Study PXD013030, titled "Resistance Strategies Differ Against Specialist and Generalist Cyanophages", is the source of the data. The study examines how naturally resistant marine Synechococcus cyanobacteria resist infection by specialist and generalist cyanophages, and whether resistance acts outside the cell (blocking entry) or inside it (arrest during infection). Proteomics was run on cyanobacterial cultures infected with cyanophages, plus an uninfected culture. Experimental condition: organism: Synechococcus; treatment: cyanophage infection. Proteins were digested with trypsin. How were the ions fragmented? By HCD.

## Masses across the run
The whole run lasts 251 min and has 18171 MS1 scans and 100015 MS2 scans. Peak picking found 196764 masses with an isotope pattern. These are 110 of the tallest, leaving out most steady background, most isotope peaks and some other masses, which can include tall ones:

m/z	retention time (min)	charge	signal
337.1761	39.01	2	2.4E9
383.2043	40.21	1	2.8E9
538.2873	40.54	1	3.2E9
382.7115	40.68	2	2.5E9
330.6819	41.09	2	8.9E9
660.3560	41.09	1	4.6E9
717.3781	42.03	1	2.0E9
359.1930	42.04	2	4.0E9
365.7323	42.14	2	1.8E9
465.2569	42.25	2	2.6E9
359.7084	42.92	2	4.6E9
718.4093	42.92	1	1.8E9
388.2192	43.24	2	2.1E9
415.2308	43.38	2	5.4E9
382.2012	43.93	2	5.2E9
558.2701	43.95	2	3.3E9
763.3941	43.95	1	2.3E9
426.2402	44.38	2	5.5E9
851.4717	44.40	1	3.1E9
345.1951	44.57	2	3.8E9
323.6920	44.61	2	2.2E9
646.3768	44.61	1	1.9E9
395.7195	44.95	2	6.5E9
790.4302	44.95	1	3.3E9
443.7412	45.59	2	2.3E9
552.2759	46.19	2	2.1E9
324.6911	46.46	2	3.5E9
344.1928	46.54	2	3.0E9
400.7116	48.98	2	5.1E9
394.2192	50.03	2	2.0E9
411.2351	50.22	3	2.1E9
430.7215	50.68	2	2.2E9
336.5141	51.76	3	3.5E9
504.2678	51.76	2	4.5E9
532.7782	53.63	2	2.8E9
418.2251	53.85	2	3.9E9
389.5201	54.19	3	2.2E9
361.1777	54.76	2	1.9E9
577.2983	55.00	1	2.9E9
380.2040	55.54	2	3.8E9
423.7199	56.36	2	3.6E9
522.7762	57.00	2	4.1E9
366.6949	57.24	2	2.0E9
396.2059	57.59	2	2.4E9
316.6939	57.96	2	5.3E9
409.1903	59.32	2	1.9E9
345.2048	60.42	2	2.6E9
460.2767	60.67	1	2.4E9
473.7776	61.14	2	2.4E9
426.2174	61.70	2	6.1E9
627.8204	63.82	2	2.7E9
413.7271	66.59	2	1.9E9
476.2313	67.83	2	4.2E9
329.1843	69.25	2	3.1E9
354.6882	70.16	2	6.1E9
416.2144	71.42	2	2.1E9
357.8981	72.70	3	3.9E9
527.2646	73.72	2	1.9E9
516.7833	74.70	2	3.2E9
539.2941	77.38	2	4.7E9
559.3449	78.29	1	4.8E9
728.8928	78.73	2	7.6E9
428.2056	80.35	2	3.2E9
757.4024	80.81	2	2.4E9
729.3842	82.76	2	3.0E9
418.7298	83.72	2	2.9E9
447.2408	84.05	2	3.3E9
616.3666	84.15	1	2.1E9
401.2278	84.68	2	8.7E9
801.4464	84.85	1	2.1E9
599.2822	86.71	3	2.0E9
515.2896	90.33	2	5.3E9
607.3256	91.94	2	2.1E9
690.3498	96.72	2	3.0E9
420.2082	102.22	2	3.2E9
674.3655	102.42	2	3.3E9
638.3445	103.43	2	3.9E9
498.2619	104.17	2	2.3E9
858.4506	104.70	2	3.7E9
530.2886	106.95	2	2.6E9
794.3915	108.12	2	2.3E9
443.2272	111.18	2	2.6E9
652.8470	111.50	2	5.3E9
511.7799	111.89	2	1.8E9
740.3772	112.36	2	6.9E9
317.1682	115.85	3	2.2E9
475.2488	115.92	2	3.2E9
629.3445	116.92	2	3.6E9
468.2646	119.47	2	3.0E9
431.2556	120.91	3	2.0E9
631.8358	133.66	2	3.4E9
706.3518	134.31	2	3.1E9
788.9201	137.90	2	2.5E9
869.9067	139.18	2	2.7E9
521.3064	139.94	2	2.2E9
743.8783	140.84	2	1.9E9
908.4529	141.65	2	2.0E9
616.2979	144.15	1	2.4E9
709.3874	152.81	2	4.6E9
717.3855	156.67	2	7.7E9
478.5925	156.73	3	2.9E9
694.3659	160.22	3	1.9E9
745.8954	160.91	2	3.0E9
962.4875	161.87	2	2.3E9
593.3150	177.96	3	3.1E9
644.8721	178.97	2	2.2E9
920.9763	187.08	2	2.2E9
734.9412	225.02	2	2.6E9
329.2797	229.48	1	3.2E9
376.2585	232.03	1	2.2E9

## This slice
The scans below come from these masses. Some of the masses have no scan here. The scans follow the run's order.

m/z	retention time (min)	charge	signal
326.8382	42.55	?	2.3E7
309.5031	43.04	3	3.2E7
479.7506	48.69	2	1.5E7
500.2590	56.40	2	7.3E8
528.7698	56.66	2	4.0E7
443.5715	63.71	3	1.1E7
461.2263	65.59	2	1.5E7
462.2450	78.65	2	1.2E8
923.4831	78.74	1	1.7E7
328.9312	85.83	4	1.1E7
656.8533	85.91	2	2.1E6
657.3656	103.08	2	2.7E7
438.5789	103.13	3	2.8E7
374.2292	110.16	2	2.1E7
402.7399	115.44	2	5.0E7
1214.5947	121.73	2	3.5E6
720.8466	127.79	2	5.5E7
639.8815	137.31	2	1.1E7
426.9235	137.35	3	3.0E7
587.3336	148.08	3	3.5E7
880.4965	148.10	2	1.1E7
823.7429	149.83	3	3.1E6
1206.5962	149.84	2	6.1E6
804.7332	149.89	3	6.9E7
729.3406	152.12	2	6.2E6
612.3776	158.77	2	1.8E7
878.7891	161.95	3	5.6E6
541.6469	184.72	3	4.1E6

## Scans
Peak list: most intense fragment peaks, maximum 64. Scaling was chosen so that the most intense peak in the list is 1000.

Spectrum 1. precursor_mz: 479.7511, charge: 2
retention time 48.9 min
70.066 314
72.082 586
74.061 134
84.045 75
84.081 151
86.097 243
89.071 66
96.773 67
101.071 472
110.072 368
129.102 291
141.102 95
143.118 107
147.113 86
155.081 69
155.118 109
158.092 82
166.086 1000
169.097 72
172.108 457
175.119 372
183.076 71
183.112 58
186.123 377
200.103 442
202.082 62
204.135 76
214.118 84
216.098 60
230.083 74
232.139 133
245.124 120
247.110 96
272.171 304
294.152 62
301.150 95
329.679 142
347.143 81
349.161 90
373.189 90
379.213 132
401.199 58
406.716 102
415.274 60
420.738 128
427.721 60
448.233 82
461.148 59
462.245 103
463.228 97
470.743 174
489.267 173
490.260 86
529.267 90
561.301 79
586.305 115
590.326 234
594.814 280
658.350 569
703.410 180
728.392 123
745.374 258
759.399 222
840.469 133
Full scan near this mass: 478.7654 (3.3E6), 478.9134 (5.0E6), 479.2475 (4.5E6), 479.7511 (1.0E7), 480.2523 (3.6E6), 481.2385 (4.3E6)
Assignment: [Carbamidomethyl]-AATPAEVSR [0.60]
Fragment ions:
y1: 175.119
y4: 490.260
y5: 561.301
y6: 658.350
y6++: 329.679
y7: 759.399
b2: 200.103
b3: 301.150
y1-NH3: 158.092
y2-NH3: 245.124
y8-H2O++: 406.716
a1: 101.071
a2: 172.108
prec-H2O++: 470.743
Imm-P: 70.066
Imm-V: 72.082
Imm-T: 74.061
Imm-E-H2O: 84.045

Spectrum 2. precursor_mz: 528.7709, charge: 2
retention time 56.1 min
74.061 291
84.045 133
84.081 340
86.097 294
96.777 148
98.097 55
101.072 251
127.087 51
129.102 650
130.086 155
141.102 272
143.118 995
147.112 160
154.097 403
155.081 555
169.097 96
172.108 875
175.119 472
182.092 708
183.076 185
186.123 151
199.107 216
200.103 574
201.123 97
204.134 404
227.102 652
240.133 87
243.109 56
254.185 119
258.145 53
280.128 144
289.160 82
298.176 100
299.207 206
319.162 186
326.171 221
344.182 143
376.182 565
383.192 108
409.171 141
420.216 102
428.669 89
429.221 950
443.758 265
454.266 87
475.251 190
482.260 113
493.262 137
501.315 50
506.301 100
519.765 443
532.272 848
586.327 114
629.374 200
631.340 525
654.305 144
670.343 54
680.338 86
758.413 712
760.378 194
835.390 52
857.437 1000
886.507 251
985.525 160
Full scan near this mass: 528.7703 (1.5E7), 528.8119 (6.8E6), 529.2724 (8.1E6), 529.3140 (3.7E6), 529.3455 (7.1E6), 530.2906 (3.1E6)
Assignment: QAPEVGVGD[Carbamidomethyl]K [0.75]
Fragment ions:
y1: 147.112
y2: 319.162
y3: 376.182
y4: 475.251
y5: 532.272
y6: 631.340
y7: 760.378
y8: 857.437
y8++: 429.221
b2: 200.103
y1-H2O: 129.102
y1-NH3: 130.086
y8-H2O++: 420.216
b2-H2O: 182.092
b2-NH3: 183.076
b3-NH3: 280.128
b4-NH3: 409.171
a1: 101.072
a2: 172.108
prec-H2O++: 519.765
int(AP-CO): 141.102
int(AP): 169.097
int(PE-CO): 199.107
int(PE): 227.102
int(PEV): 326.171
int(PEVG): 383.192
int(PEVGV): 482.260
Imm-E-H2O: 84.045
Imm-K-NH3: 84.081

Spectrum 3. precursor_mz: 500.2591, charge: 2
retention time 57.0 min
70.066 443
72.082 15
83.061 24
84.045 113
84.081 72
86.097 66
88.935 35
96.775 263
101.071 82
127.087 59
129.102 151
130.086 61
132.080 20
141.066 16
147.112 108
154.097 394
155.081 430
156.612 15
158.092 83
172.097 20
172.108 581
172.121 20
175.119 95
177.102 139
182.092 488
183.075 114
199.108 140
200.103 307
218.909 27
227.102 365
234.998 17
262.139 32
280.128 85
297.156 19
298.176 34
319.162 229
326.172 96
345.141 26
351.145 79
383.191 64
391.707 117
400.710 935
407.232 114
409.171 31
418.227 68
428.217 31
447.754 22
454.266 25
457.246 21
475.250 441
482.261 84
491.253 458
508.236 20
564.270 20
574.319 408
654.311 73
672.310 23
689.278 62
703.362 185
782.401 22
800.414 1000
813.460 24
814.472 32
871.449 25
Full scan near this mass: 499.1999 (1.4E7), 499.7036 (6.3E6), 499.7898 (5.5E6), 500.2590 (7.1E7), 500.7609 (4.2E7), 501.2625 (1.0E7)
Assignment: QAPEVGVGDK [0.99]
Fragment ions:
y1: 147.112
y2: 262.139
y3: 319.162
y4: 418.227
y5: 475.250
y6: 574.319
y7: 703.362
y8: 800.414
y8++: 400.710
y9: 871.449
b2: 200.103
b3: 297.156
y1-H2O: 129.102
y1-NH3: 130.086
y8-H2O: 782.401
y8-H2O++: 391.707
b2-H2O: 182.092
b2-NH3: 183.075
b3-NH3: 280.128
b4-NH3: 409.171
b5-NH3: 508.236
a1: 101.071
a2: 172.108
prec-H2O++: 491.253
int(PE-CO): 199.108
int(PE): 227.102
int(PEV): 326.172
int(PEVG): 383.191
int(PEVGV): 482.261
Imm-P: 70.066
Imm-V: 72.082
Imm-E-H2O: 84.045
Imm-K-NH3: 84.081

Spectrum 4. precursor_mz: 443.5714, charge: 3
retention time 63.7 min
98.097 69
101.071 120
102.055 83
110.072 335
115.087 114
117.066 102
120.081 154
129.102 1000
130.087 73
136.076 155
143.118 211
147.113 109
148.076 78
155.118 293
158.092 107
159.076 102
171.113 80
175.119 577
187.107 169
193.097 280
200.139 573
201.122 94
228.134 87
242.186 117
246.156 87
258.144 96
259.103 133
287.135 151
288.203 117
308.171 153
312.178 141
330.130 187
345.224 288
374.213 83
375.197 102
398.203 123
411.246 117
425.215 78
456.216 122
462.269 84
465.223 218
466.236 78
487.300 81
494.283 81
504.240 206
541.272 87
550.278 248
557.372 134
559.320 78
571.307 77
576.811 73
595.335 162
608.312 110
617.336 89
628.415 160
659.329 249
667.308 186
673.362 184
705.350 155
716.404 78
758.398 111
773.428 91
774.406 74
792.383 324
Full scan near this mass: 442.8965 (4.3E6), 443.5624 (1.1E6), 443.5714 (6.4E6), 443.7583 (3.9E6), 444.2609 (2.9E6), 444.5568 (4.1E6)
Assignment: IKDDVVTM[Oxidation]VHR [0.99]
Fragment ions:
y1: 175.119
y2: 312.178
y3: 411.246
y5: 659.329
y6: 758.398
y10++: 608.312
b2: 242.186
b5: 571.307
y1-NH3: 158.092
y4-CH4SO: 494.283
y5-CH4SO: 595.335
Imm-H: 110.072

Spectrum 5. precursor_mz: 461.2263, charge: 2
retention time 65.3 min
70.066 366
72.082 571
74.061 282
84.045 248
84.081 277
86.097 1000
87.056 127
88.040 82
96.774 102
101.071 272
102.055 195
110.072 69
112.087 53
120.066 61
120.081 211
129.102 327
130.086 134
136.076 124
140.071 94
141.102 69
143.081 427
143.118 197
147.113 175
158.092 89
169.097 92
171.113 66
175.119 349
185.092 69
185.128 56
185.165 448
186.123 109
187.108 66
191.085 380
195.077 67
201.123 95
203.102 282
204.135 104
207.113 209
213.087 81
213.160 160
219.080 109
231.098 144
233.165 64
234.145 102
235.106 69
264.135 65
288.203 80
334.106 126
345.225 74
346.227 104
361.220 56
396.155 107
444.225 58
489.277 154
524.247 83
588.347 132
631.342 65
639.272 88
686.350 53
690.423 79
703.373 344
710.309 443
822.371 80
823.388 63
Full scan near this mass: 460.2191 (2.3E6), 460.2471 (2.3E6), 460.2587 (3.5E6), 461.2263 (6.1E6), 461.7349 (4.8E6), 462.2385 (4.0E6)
Assignment: SMDVQVSR [0.99]
Fragment ions:
y1: 175.119
y3: 361.220
y4: 489.277
y5: 588.347
y6: 703.373
b2: 219.080
b3: 334.106
y1-NH3: 158.092
y6-NH3: 686.350
a2: 191.085
Imm-V: 72.082
Imm-Q-NH3: 84.045
Imm-D: 88.040
Imm-Q: 101.071
Imm-R-NH3: 112.087

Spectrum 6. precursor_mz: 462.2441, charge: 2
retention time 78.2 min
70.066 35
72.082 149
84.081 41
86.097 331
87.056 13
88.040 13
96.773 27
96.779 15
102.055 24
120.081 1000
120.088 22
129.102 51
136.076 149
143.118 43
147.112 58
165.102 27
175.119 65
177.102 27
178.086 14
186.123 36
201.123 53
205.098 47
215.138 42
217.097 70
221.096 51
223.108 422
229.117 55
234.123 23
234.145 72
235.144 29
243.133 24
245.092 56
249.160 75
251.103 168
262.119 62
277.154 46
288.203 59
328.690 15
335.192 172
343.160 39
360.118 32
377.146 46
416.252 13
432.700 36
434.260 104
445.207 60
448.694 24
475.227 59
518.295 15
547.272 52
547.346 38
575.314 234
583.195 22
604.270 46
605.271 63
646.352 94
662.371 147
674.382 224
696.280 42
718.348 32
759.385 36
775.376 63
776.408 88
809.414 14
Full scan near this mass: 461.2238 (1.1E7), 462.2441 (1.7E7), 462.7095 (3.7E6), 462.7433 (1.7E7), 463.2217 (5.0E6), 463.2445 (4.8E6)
Assignment: FNDLVTSK [0.99]
Fragment ions:
y1: 147.112
y2: 234.145
y3: 335.192
y4: 434.260
y5: 547.346
y6: 662.371
y7: 776.408
b2: 262.119
b3: 377.146
y1-H2O: 129.102
y4-H2O: 416.252
y7-NH3: 759.385
b2-NH3: 245.092
b3-NH3: 360.118
a2: 234.123
int(VT): 201.123
int(DL): 229.117
int(NDL): 343.160
Imm-V: 72.082
Imm-K-NH3: 84.081
Imm-L/I: 86.097
Imm-N: 87.056
Imm-D: 88.040
Imm-F: 120.081

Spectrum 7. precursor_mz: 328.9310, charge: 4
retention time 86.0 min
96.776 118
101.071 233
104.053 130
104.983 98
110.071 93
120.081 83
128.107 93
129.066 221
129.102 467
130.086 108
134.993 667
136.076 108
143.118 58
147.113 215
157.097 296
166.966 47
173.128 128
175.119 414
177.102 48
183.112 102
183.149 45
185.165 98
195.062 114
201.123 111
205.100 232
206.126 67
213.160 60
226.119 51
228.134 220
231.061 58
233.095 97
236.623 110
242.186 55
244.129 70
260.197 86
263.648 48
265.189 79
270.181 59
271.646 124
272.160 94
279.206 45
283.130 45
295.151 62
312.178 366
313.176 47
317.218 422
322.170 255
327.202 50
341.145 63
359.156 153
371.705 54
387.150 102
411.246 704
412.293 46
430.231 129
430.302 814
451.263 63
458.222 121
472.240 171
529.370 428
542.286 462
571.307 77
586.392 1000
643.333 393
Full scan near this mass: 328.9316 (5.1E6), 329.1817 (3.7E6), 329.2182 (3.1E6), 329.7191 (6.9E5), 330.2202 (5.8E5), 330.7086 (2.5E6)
Compared with scan 4, the neutral mass is about 16.00 Da lighter. Shared peaks include that scan's b2, b5, y1, y2 and y3. Moved by the same mass: scan 4's y5 to 643.333.
Assignment: IKDDVVTMVHR [0.99]
Fragment ions:
y1: 175.119
y2: 312.178
y3: 411.246
y3++: 206.126
y4: 542.286
y4++: 271.646
y5: 643.333
y5++: 322.170
y6++: 371.705
b2: 242.186
b4: 472.240
b4++: 236.623
b5: 571.307
y2-NH3: 295.151
int(KDD): 359.156
int(KDDV): 458.222
Imm-M: 104.053
Imm-H: 110.071
Probably co-isolated: AGVLGLK [z=2] - b2 129.066, y1 147.113, b3 228.134, y2 260.197, y3 317.218, y4 430.302, y5 529.370, y6 586.392

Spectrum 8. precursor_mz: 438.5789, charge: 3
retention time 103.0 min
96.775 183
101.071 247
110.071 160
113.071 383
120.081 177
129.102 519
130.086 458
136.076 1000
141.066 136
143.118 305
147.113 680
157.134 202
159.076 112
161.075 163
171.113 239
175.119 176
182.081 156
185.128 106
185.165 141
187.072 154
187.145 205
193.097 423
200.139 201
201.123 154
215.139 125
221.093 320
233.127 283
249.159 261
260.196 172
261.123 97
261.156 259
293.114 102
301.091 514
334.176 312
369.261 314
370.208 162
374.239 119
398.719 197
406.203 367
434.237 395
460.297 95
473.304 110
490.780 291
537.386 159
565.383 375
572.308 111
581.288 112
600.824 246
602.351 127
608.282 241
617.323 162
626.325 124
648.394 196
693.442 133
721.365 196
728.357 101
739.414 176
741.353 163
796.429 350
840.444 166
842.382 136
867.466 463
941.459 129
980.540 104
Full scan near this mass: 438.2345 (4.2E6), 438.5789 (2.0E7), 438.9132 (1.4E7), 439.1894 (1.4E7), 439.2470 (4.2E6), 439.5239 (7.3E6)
Assignment: LGYLAGHQDVIK [0.99]
Fragment ions:
y1: 147.113
y2: 260.196
y5: 602.351
y6: 739.414
y6++: 370.208
y7: 796.429
y7++: 398.719
y8: 867.466
y8++: 434.237
y9: 980.540
y9++: 490.780
y10++: 572.308
y11++: 600.824
b2: 171.113
b3: 334.176
b8: 840.444
y1-H2O: 129.102
y1-NH3: 130.086
a2: 143.118
int(LA-CO): 157.134
int(LA): 185.128
int(GY-CO): 193.097
int(GY): 221.093
Imm-Q: 101.071
Imm-H: 110.071
Imm-Y: 136.076

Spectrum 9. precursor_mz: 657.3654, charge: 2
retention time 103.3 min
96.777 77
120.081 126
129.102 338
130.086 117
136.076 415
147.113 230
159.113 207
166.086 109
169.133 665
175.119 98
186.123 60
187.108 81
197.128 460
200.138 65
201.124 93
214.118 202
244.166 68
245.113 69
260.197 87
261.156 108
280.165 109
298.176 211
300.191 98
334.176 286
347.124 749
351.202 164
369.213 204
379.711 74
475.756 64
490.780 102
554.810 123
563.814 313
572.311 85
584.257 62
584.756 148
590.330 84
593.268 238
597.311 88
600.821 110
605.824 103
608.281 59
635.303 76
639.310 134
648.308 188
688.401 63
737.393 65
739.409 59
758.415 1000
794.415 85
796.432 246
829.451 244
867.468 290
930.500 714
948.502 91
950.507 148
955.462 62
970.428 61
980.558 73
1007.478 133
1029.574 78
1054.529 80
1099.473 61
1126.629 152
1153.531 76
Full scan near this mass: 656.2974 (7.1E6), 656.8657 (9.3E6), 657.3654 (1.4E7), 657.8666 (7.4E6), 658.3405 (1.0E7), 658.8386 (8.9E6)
Same neutral mass as scan 8, at another charge and at about the same time. Recurring here: scan 8's y2, y6, y7, y8, y9, y9++, y10++ and y11++.
Assignment: LGYLAGHQDVIK [0.99]
Fragment ions:
y1: 147.113
y2: 260.197
y6: 739.409
y7: 796.432
y8: 867.468
y9: 980.558
y9++: 490.780
y10++: 572.311
y11++: 600.821
b3: 334.176
b9: 955.462
b10: 1054.529
y1-H2O: 129.102
y1-NH3: 130.086
Imm-Y: 136.076

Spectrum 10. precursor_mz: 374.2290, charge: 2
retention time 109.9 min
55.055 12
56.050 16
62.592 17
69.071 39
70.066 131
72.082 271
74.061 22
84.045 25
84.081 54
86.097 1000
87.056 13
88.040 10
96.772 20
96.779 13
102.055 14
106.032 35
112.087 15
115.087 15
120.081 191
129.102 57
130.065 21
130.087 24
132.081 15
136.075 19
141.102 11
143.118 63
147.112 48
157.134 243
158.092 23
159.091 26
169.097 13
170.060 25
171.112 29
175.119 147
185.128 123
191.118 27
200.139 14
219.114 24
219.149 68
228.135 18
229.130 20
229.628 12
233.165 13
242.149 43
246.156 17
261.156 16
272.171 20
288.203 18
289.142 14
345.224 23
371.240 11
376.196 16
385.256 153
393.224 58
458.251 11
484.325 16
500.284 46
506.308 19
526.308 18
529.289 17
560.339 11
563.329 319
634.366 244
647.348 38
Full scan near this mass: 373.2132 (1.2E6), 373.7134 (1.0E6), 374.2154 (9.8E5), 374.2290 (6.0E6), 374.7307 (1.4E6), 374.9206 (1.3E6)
Assignment: IAGLFAR [0.98]
Fragment ions:
y1: 175.119
y2: 246.156
y3: 393.224
y4: 506.308
y5: 563.329
y6: 634.366
b2: 185.128
b3: 242.149
y1-NH3: 158.092
y2-NH3: 229.130
y3-NH3: 376.196
a2: 157.134
int(GL-CO): 143.118
int(GL): 171.112
int(FA-CO): 191.118
int(FA): 219.114
Imm-L/I: 86.097
Imm-R-NH3: 112.087
Imm-F: 120.081

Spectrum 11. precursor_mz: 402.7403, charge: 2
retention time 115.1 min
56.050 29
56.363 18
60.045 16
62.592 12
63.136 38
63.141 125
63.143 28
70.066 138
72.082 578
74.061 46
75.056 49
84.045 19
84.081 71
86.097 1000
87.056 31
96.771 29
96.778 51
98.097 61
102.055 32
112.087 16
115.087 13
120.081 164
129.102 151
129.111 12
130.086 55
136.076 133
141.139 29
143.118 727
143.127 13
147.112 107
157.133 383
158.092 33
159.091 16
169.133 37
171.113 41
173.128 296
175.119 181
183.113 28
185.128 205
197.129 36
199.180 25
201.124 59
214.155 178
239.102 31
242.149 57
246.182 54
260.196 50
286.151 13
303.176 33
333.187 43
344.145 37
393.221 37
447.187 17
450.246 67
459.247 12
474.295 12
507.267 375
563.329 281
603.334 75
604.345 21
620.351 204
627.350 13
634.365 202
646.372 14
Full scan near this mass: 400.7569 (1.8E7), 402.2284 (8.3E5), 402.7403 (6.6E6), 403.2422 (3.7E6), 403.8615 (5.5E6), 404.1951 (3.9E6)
Assignment: ALIGFAGR [0.80]
Fragment ions:
y1: 175.119
y3: 303.176
y4: 450.246
y5: 507.267
y6: 620.351
b2: 185.128
y1-NH3: 158.092
y3-NH3: 286.151
a2: 157.133
Imm-L/I: 86.097
Imm-R-NH3: 112.087
Imm-F: 120.081

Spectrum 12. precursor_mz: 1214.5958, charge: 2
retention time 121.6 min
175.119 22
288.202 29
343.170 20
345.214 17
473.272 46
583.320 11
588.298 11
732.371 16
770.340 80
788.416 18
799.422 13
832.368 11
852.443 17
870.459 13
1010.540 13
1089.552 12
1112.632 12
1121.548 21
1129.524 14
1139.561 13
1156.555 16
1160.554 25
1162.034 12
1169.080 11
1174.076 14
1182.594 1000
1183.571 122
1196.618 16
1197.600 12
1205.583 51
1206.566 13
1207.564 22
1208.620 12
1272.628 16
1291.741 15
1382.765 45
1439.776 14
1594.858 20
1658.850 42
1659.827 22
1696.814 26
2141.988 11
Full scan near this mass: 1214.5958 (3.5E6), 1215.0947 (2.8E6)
Assignment: GERPQSDSSVIPAAATEM[Oxidation]PAELR [0.35] or GERPQSDSSVIPAAATEMP[Oxidation]AELR [0.05]
These differ only in where the modification sits.
Fragment ions for the first candidate:
y1: 175.119
y2: 288.202
y6: 732.371
y11++: 588.298
y12: 1272.628
y16: 1658.850
y21++: 1121.548
b3: 343.170
b7: 770.340
b11: 1156.555
b17: 1696.814
y12-CH4SO: 1208.620
prec-CH4SO++: 1182.594
prec-H2O++: 1205.583

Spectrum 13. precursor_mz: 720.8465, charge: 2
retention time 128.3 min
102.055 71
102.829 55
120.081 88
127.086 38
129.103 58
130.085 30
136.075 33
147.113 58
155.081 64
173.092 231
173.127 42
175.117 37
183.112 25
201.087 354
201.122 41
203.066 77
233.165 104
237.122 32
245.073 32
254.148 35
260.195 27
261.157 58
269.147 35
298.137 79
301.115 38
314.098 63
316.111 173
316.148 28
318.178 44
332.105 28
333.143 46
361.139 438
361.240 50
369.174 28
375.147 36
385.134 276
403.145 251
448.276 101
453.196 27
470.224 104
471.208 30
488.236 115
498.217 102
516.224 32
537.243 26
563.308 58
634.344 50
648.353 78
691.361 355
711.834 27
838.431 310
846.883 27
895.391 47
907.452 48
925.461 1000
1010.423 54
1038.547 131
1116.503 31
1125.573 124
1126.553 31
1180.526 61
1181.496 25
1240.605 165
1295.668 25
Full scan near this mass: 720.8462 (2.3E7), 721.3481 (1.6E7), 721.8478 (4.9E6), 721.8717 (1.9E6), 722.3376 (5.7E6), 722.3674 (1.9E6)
Assignment: AEDSISFGADSTLK [0.99]
Fragment ions:
y1: 147.113
y2: 260.195
y3: 361.240
y4: 448.276
y5: 563.308
y6: 634.344
y7: 691.361
y8: 838.431
y9: 925.461
y10: 1038.547
y11: 1125.573
y12: 1240.605
b2: 201.087
b3: 316.111
b4: 403.145
b5: 516.224
b12: 1181.496
y1-H2O: 129.103
y1-NH3: 130.085
y9-H2O: 907.452
b4-H2O: 385.134
b5-H2O: 498.217
a2: 173.092
a5: 488.236
prec-H2O++: 711.834
int(SI-CO): 173.127
int(SI-H2O): 183.112
int(SI): 201.122
int(DS): 203.066
int(DSI-H2O): 298.137
int(DSI): 316.148
Imm-E: 102.055
Imm-F: 120.081

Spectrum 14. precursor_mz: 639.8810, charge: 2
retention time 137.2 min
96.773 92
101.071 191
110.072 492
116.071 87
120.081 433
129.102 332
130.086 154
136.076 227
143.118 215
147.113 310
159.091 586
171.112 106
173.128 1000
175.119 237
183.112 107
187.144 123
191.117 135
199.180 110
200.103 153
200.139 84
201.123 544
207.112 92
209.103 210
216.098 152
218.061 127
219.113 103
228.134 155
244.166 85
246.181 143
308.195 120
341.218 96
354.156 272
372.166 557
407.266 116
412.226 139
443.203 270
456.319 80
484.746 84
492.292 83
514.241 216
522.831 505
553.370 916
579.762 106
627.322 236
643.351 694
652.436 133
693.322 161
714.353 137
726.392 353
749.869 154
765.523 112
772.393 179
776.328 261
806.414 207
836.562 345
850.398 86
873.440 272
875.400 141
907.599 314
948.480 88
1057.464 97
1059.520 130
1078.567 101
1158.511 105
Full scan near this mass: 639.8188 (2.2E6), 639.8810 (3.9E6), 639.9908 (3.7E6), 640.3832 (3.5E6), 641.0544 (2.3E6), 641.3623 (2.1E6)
Assignment: SFHAALVPPLVK [0.99]
Fragment ions:
y1: 147.113
y2: 246.181
y4: 456.319
y5: 553.370
y6: 652.436
y7: 765.523
y8: 836.562
y9: 907.599
y10++: 522.831
b3: 372.166
b4: 443.203
b5: 514.241
b6: 627.322
b7: 726.392
b8++: 412.226
y1-H2O: 129.102
y1-NH3: 130.086
b3-H2O: 354.156
a2: 207.112
int(HA): 209.103
int(PPL): 308.195
int(LVPP): 407.266
Imm-H: 110.072
Imm-F: 120.081

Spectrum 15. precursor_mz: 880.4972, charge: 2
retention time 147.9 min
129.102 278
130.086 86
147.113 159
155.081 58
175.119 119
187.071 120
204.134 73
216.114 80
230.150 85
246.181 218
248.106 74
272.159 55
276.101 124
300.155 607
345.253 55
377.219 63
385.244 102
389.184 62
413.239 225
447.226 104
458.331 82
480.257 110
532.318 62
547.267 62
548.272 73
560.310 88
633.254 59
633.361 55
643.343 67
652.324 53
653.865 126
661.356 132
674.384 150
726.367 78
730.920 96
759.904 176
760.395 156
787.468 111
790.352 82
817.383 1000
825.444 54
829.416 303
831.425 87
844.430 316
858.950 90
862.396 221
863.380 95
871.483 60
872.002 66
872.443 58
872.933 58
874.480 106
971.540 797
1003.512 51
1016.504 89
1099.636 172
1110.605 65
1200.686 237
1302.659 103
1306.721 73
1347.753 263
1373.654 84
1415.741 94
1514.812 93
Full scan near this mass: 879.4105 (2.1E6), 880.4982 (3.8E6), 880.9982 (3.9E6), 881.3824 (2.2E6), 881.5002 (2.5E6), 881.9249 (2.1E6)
Assignment: GELIFTKPETGELVVK [0.99]
Fragment ions:
y1: 147.113
y2: 246.181
y3: 345.253
y4: 458.331
y8: 874.480
y9: 971.540
y10: 1099.636
y11: 1200.686
y12: 1347.753
y12++: 674.384
y13++: 730.920
y14++: 787.468
b2: 187.071
b3: 300.155
b4: 413.239
b5: 560.310
b6: 661.356
b12: 1302.659
b13: 1415.741
b14: 1514.812
y1-H2O: 129.102
y1-NH3: 130.086
b6-H2O: 643.343
a3: 272.159
a4: 385.244
a6: 633.361
prec-H2O++: 871.483
int(TK): 230.150
int(FTK): 377.219

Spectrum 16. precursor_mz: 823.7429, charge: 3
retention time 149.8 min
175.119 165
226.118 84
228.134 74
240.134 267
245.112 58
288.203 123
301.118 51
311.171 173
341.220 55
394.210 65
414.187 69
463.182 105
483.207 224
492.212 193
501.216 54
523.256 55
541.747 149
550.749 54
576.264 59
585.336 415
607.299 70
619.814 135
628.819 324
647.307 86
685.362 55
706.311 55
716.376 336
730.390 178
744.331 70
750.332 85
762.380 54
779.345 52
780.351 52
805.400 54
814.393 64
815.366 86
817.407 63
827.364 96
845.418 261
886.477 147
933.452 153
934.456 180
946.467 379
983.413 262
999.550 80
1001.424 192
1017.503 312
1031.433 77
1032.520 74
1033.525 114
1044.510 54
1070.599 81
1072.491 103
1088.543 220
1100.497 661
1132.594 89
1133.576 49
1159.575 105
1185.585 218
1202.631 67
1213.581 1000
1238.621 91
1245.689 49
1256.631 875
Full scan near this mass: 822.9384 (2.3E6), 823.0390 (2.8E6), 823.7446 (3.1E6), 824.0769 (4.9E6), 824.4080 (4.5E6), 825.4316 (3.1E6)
Assignment: [Carbamidomethyl]-GERPQSDSSVIPAAATEMPAELR [0.45] or GERPQSD[Carbamidomethyl]SSVIPAAATEMPAELR [0.15] or GE[Carbamidomethyl]RPQSDSSVIPAAATEMPAELR [0.15]
These differ only in where the modification sits.
Fragment ions for the first candidate:
y1: 175.119
y2: 288.203
y5: 585.336
y6: 716.376
y7: 845.418
y8: 946.467
y9: 1017.503
y10: 1088.543
y11: 1159.575
y12: 1256.631
y12++: 628.819
y13++: 685.362
b7: 827.364
b7++: 414.187
b9: 1001.424
b9++: 501.216
b10: 1100.497
b10++: 550.749
b11: 1213.581
b11++: 607.299
b15++: 762.380
y12-H2O: 1238.621
y12-H2O++: 619.814
b9-H2O: 983.413
b9-H2O++: 492.212
b10-H2O++: 541.747
b12-NH3++: 647.307
a11: 1185.585
int(PQ): 226.118
int(PAA): 240.134
int(PAAA): 311.171

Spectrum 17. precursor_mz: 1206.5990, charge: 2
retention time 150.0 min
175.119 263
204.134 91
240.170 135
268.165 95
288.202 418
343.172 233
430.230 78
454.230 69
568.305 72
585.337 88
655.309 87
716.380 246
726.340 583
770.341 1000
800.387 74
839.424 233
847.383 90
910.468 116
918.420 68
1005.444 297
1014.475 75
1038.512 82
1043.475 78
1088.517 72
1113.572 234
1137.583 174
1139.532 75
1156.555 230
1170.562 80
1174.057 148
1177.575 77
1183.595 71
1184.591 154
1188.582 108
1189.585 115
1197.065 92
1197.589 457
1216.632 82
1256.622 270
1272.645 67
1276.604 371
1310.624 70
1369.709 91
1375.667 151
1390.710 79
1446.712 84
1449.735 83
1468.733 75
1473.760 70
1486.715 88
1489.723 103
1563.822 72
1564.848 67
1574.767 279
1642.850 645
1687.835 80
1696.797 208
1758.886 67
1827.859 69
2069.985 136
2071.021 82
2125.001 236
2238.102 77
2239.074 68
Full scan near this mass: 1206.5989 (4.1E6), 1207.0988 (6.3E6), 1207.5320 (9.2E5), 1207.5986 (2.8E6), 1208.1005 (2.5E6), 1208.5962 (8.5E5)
Assignment: GERPQSDSSVIPAAATEMPAELR [0.90]
Fragment ions:
y1: 175.119
y2: 288.202
y5: 585.337
y6: 716.380
y12: 1256.622
y13: 1369.709
y16: 1642.850
y20: 2069.985
y21++: 1113.572
b3: 343.172
b6: 655.309
b7: 770.341
b10: 1043.475
b11: 1156.555
b17: 1696.797
b18: 1827.859
b21: 2125.001
b22: 2238.102
y5-NH3: 568.305
b11-NH3: 1139.532
prec-H2O++: 1197.589

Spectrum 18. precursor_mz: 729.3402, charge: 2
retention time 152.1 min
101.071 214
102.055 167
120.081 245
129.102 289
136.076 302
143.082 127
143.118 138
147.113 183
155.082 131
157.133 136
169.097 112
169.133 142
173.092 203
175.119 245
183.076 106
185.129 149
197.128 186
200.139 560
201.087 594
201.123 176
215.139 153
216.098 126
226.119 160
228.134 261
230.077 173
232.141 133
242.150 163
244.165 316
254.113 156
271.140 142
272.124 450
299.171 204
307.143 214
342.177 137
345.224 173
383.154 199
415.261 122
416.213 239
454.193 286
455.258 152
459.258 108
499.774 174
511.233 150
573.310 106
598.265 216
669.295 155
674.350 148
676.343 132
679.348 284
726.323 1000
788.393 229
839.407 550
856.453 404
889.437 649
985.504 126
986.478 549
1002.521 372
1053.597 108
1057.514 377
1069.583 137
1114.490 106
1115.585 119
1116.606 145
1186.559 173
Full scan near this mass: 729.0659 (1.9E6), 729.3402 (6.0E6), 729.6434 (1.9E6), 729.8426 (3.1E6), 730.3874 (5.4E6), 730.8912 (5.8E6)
Assignment: EAAEAFLGASGFC[Carbamidomethyl]K [0.99]
Fragment ions:
y1: 147.113
y2: 307.143
y4: 511.233
y5: 598.265
y7: 726.323
y8: 839.407
y9: 986.478
y10: 1057.514
y11: 1186.559
b2: 201.087
b3: 272.124
y1-H2O: 129.102
b2-H2O: 183.076
b3-H2O: 254.113
b4-H2O: 383.154
b5-H2O: 454.193
a1: 102.055
a2: 173.092
int(AA): 143.082
int(GAS): 216.098
int(LGA): 242.150
Imm-F: 120.081

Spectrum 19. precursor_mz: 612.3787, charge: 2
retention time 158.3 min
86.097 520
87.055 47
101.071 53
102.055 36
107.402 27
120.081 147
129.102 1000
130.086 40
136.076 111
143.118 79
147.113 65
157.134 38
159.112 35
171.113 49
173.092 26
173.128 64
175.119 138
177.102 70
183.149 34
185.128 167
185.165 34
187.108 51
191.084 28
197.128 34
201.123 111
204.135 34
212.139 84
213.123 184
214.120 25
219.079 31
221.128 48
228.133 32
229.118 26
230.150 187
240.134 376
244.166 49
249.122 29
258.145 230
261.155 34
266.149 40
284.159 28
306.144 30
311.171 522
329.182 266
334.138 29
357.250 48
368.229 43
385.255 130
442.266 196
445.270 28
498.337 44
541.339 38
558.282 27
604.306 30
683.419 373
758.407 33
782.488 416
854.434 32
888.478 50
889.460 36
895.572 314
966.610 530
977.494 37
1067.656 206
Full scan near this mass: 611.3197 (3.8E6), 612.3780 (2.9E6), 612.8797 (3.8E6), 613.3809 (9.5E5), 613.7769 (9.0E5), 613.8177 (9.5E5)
Assignment: [Carbamidomethyl]-VTALVANLPIR [0.85]
Fragment ions:
y1: 175.119
y3: 385.255
y4: 498.337
y6: 683.419
y7: 782.488
y8: 895.572
y9: 966.610
y10: 1067.656
b2: 258.145
b3: 329.182
b4: 442.266
b5: 541.339
y3-NH3: 368.229
b2-H2O: 240.134
b3-H2O: 311.171
a1: 129.102
a2: 230.150
int(VA-CO): 143.118
int(AL-CO): 157.134
int(VA): 171.113
int(TA): 173.092
int(AL): 185.128
int(NL): 228.133
Imm-L/I: 86.097
Imm-N: 87.055

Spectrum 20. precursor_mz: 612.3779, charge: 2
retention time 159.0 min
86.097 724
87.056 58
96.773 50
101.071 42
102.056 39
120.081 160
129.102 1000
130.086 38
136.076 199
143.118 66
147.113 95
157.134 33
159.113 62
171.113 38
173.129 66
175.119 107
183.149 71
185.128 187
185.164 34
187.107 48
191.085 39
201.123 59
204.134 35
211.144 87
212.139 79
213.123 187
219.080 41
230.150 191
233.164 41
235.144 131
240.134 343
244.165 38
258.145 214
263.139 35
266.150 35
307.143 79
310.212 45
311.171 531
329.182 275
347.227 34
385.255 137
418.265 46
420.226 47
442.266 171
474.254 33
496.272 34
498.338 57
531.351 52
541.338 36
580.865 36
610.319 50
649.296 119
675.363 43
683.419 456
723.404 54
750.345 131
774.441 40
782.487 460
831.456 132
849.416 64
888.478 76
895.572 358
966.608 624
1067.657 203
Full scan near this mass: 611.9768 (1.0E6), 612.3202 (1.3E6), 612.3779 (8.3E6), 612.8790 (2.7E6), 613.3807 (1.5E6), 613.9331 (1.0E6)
The same precursor as scan 19. The peaks in common include that scan's y1, y3, y4, y6, y7, y8, y9 and y10.
Assignment: [Carbamidomethyl]-VTALVANLPIR [0.80]
Fragment ions:
y1: 175.119
y3: 385.255
y4: 498.338
y6: 683.419
y7: 782.487
y8: 895.572
y9: 966.608
y10: 1067.657
b2: 258.145
b3: 329.182
b4: 442.266
b5: 541.338
b2-H2O: 240.134
b3-H2O: 311.171
a1: 129.102
a2: 230.150
int(VA-CO): 143.118
int(AL-CO): 157.134
int(VA): 171.113
int(LP-CO): 183.149
int(AL): 185.128
int(LP): 211.144
Imm-L/I: 86.097
Imm-N: 87.056

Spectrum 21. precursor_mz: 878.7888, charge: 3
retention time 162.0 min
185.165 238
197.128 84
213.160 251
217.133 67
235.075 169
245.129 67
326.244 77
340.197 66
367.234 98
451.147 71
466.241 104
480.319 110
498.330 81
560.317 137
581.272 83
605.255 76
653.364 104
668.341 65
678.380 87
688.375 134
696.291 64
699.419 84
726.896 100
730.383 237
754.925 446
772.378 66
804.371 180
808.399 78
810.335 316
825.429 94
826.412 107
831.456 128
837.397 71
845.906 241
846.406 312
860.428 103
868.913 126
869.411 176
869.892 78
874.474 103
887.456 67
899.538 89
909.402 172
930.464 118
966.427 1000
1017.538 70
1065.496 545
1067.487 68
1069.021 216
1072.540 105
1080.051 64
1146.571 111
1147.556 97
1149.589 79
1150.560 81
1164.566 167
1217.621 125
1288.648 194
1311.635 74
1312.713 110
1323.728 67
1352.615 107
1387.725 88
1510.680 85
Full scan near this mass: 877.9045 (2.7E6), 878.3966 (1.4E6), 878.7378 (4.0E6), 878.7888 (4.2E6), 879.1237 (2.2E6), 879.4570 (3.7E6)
Assignment: VILTAPGK[Carbamidomethyl]GDGVGTFVVGVNDDQYR [0.40] or VILTAPGKGD[Carbamidomethyl]GVGTFVVGVNDDQYR [0.25]
These differ only in where the modification sits.
Fragment ions for the first candidate:
y3: 466.241
y4: 581.272
y5: 696.291
y6: 810.335
y7: 909.402
y8: 966.427
y9: 1065.496
y10: 1164.566
y11: 1311.635
y20++: 1069.021
b2: 213.160
b3: 326.244
b5: 498.330
b14: 1323.728
b5-H2O: 480.319
b14-H2O++: 653.364
b15-H2O++: 726.896
a2: 185.165
int(PGK[Carbamidomethyl]): 340.197

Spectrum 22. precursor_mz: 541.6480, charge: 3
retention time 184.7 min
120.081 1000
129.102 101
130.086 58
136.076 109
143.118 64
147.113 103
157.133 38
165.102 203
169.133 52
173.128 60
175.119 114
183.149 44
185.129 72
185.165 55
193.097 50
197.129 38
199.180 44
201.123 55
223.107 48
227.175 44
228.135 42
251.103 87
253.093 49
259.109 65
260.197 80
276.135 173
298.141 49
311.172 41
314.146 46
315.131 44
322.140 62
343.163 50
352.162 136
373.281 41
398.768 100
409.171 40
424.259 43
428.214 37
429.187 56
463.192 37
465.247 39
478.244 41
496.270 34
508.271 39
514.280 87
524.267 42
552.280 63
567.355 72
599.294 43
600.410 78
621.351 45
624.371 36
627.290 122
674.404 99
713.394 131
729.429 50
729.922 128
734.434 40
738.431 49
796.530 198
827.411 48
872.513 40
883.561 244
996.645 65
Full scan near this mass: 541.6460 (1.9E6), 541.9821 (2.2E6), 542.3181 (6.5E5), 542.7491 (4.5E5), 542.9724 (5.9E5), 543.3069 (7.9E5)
Assignment: FQVDHISPVNLLLK [0.99]
Fragment ions:
y1: 147.113
y2: 260.197
y3: 373.281
y5: 600.410
y7: 796.530
y7++: 398.768
y8: 883.561
y9: 996.645
y10++: 567.355
y12++: 674.404
y13++: 738.431
b2: 276.135
b5: 627.290
b5++: 314.146
b7: 827.411
y1-H2O: 129.102
y1-NH3: 130.086
y13-H2O++: 729.429
b2-NH3: 259.109
a5: 599.294
int(PV-CO): 169.133
int(IS-CO): 173.128
int(PV): 197.129
int(LL-CO): 199.180
int(IS): 201.123
int(LL): 227.175
int(QV): 228.135
int(DH): 253.093
int(PVN): 311.172
int(QVD): 343.163
int(VDH): 352.162
int(VDHI): 465.247
Imm-F: 120.081

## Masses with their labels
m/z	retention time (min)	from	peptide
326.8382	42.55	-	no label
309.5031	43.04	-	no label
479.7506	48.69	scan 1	[Carbamidomethyl]-AATPAEVSR (uncertain)
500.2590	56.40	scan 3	QAPEVGVGDK
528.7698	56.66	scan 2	QAPEVGVGD[Carbamidomethyl]K (uncertain)
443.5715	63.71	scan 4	IKDDVVTM[Oxidation]VHR
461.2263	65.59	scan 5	SMDVQVSR
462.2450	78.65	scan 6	FNDLVTSK
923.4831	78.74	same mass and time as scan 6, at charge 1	FNDLVTSK
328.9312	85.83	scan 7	IKDDVVTMVHR
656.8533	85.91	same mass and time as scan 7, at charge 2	IKDDVVTMVHR
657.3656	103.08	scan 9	LGYLAGHQDVIK
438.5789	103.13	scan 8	LGYLAGHQDVIK
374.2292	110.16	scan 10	IAGLFAR
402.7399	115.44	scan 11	ALIGFAGR (uncertain)
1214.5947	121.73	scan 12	GERPQSDSSVIPAAATEM[Oxidation]PAELR (only a guess)
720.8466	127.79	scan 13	AEDSISFGADSTLK
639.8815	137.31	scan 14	SFHAALVPPLVK
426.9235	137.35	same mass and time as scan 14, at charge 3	SFHAALVPPLVK
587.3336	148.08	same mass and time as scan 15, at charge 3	GELIFTKPETGELVVK
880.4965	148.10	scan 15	GELIFTKPETGELVVK
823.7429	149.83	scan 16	[Carbamidomethyl]-GERPQSDSSVIPAAATEMPAELR (only a guess)
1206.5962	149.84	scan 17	GERPQSDSSVIPAAATEMPAELR
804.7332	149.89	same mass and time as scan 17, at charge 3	GERPQSDSSVIPAAATEMPAELR
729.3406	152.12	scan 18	EAAEAFLGASGFC[Carbamidomethyl]K
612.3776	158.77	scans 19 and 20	[Carbamidomethyl]-VTALVANLPIR
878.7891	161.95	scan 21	VILTAPGK[Carbamidomethyl]GDGVGTFVVGVNDDQYR (only a guess)
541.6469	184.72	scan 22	FQVDHISPVNLLLK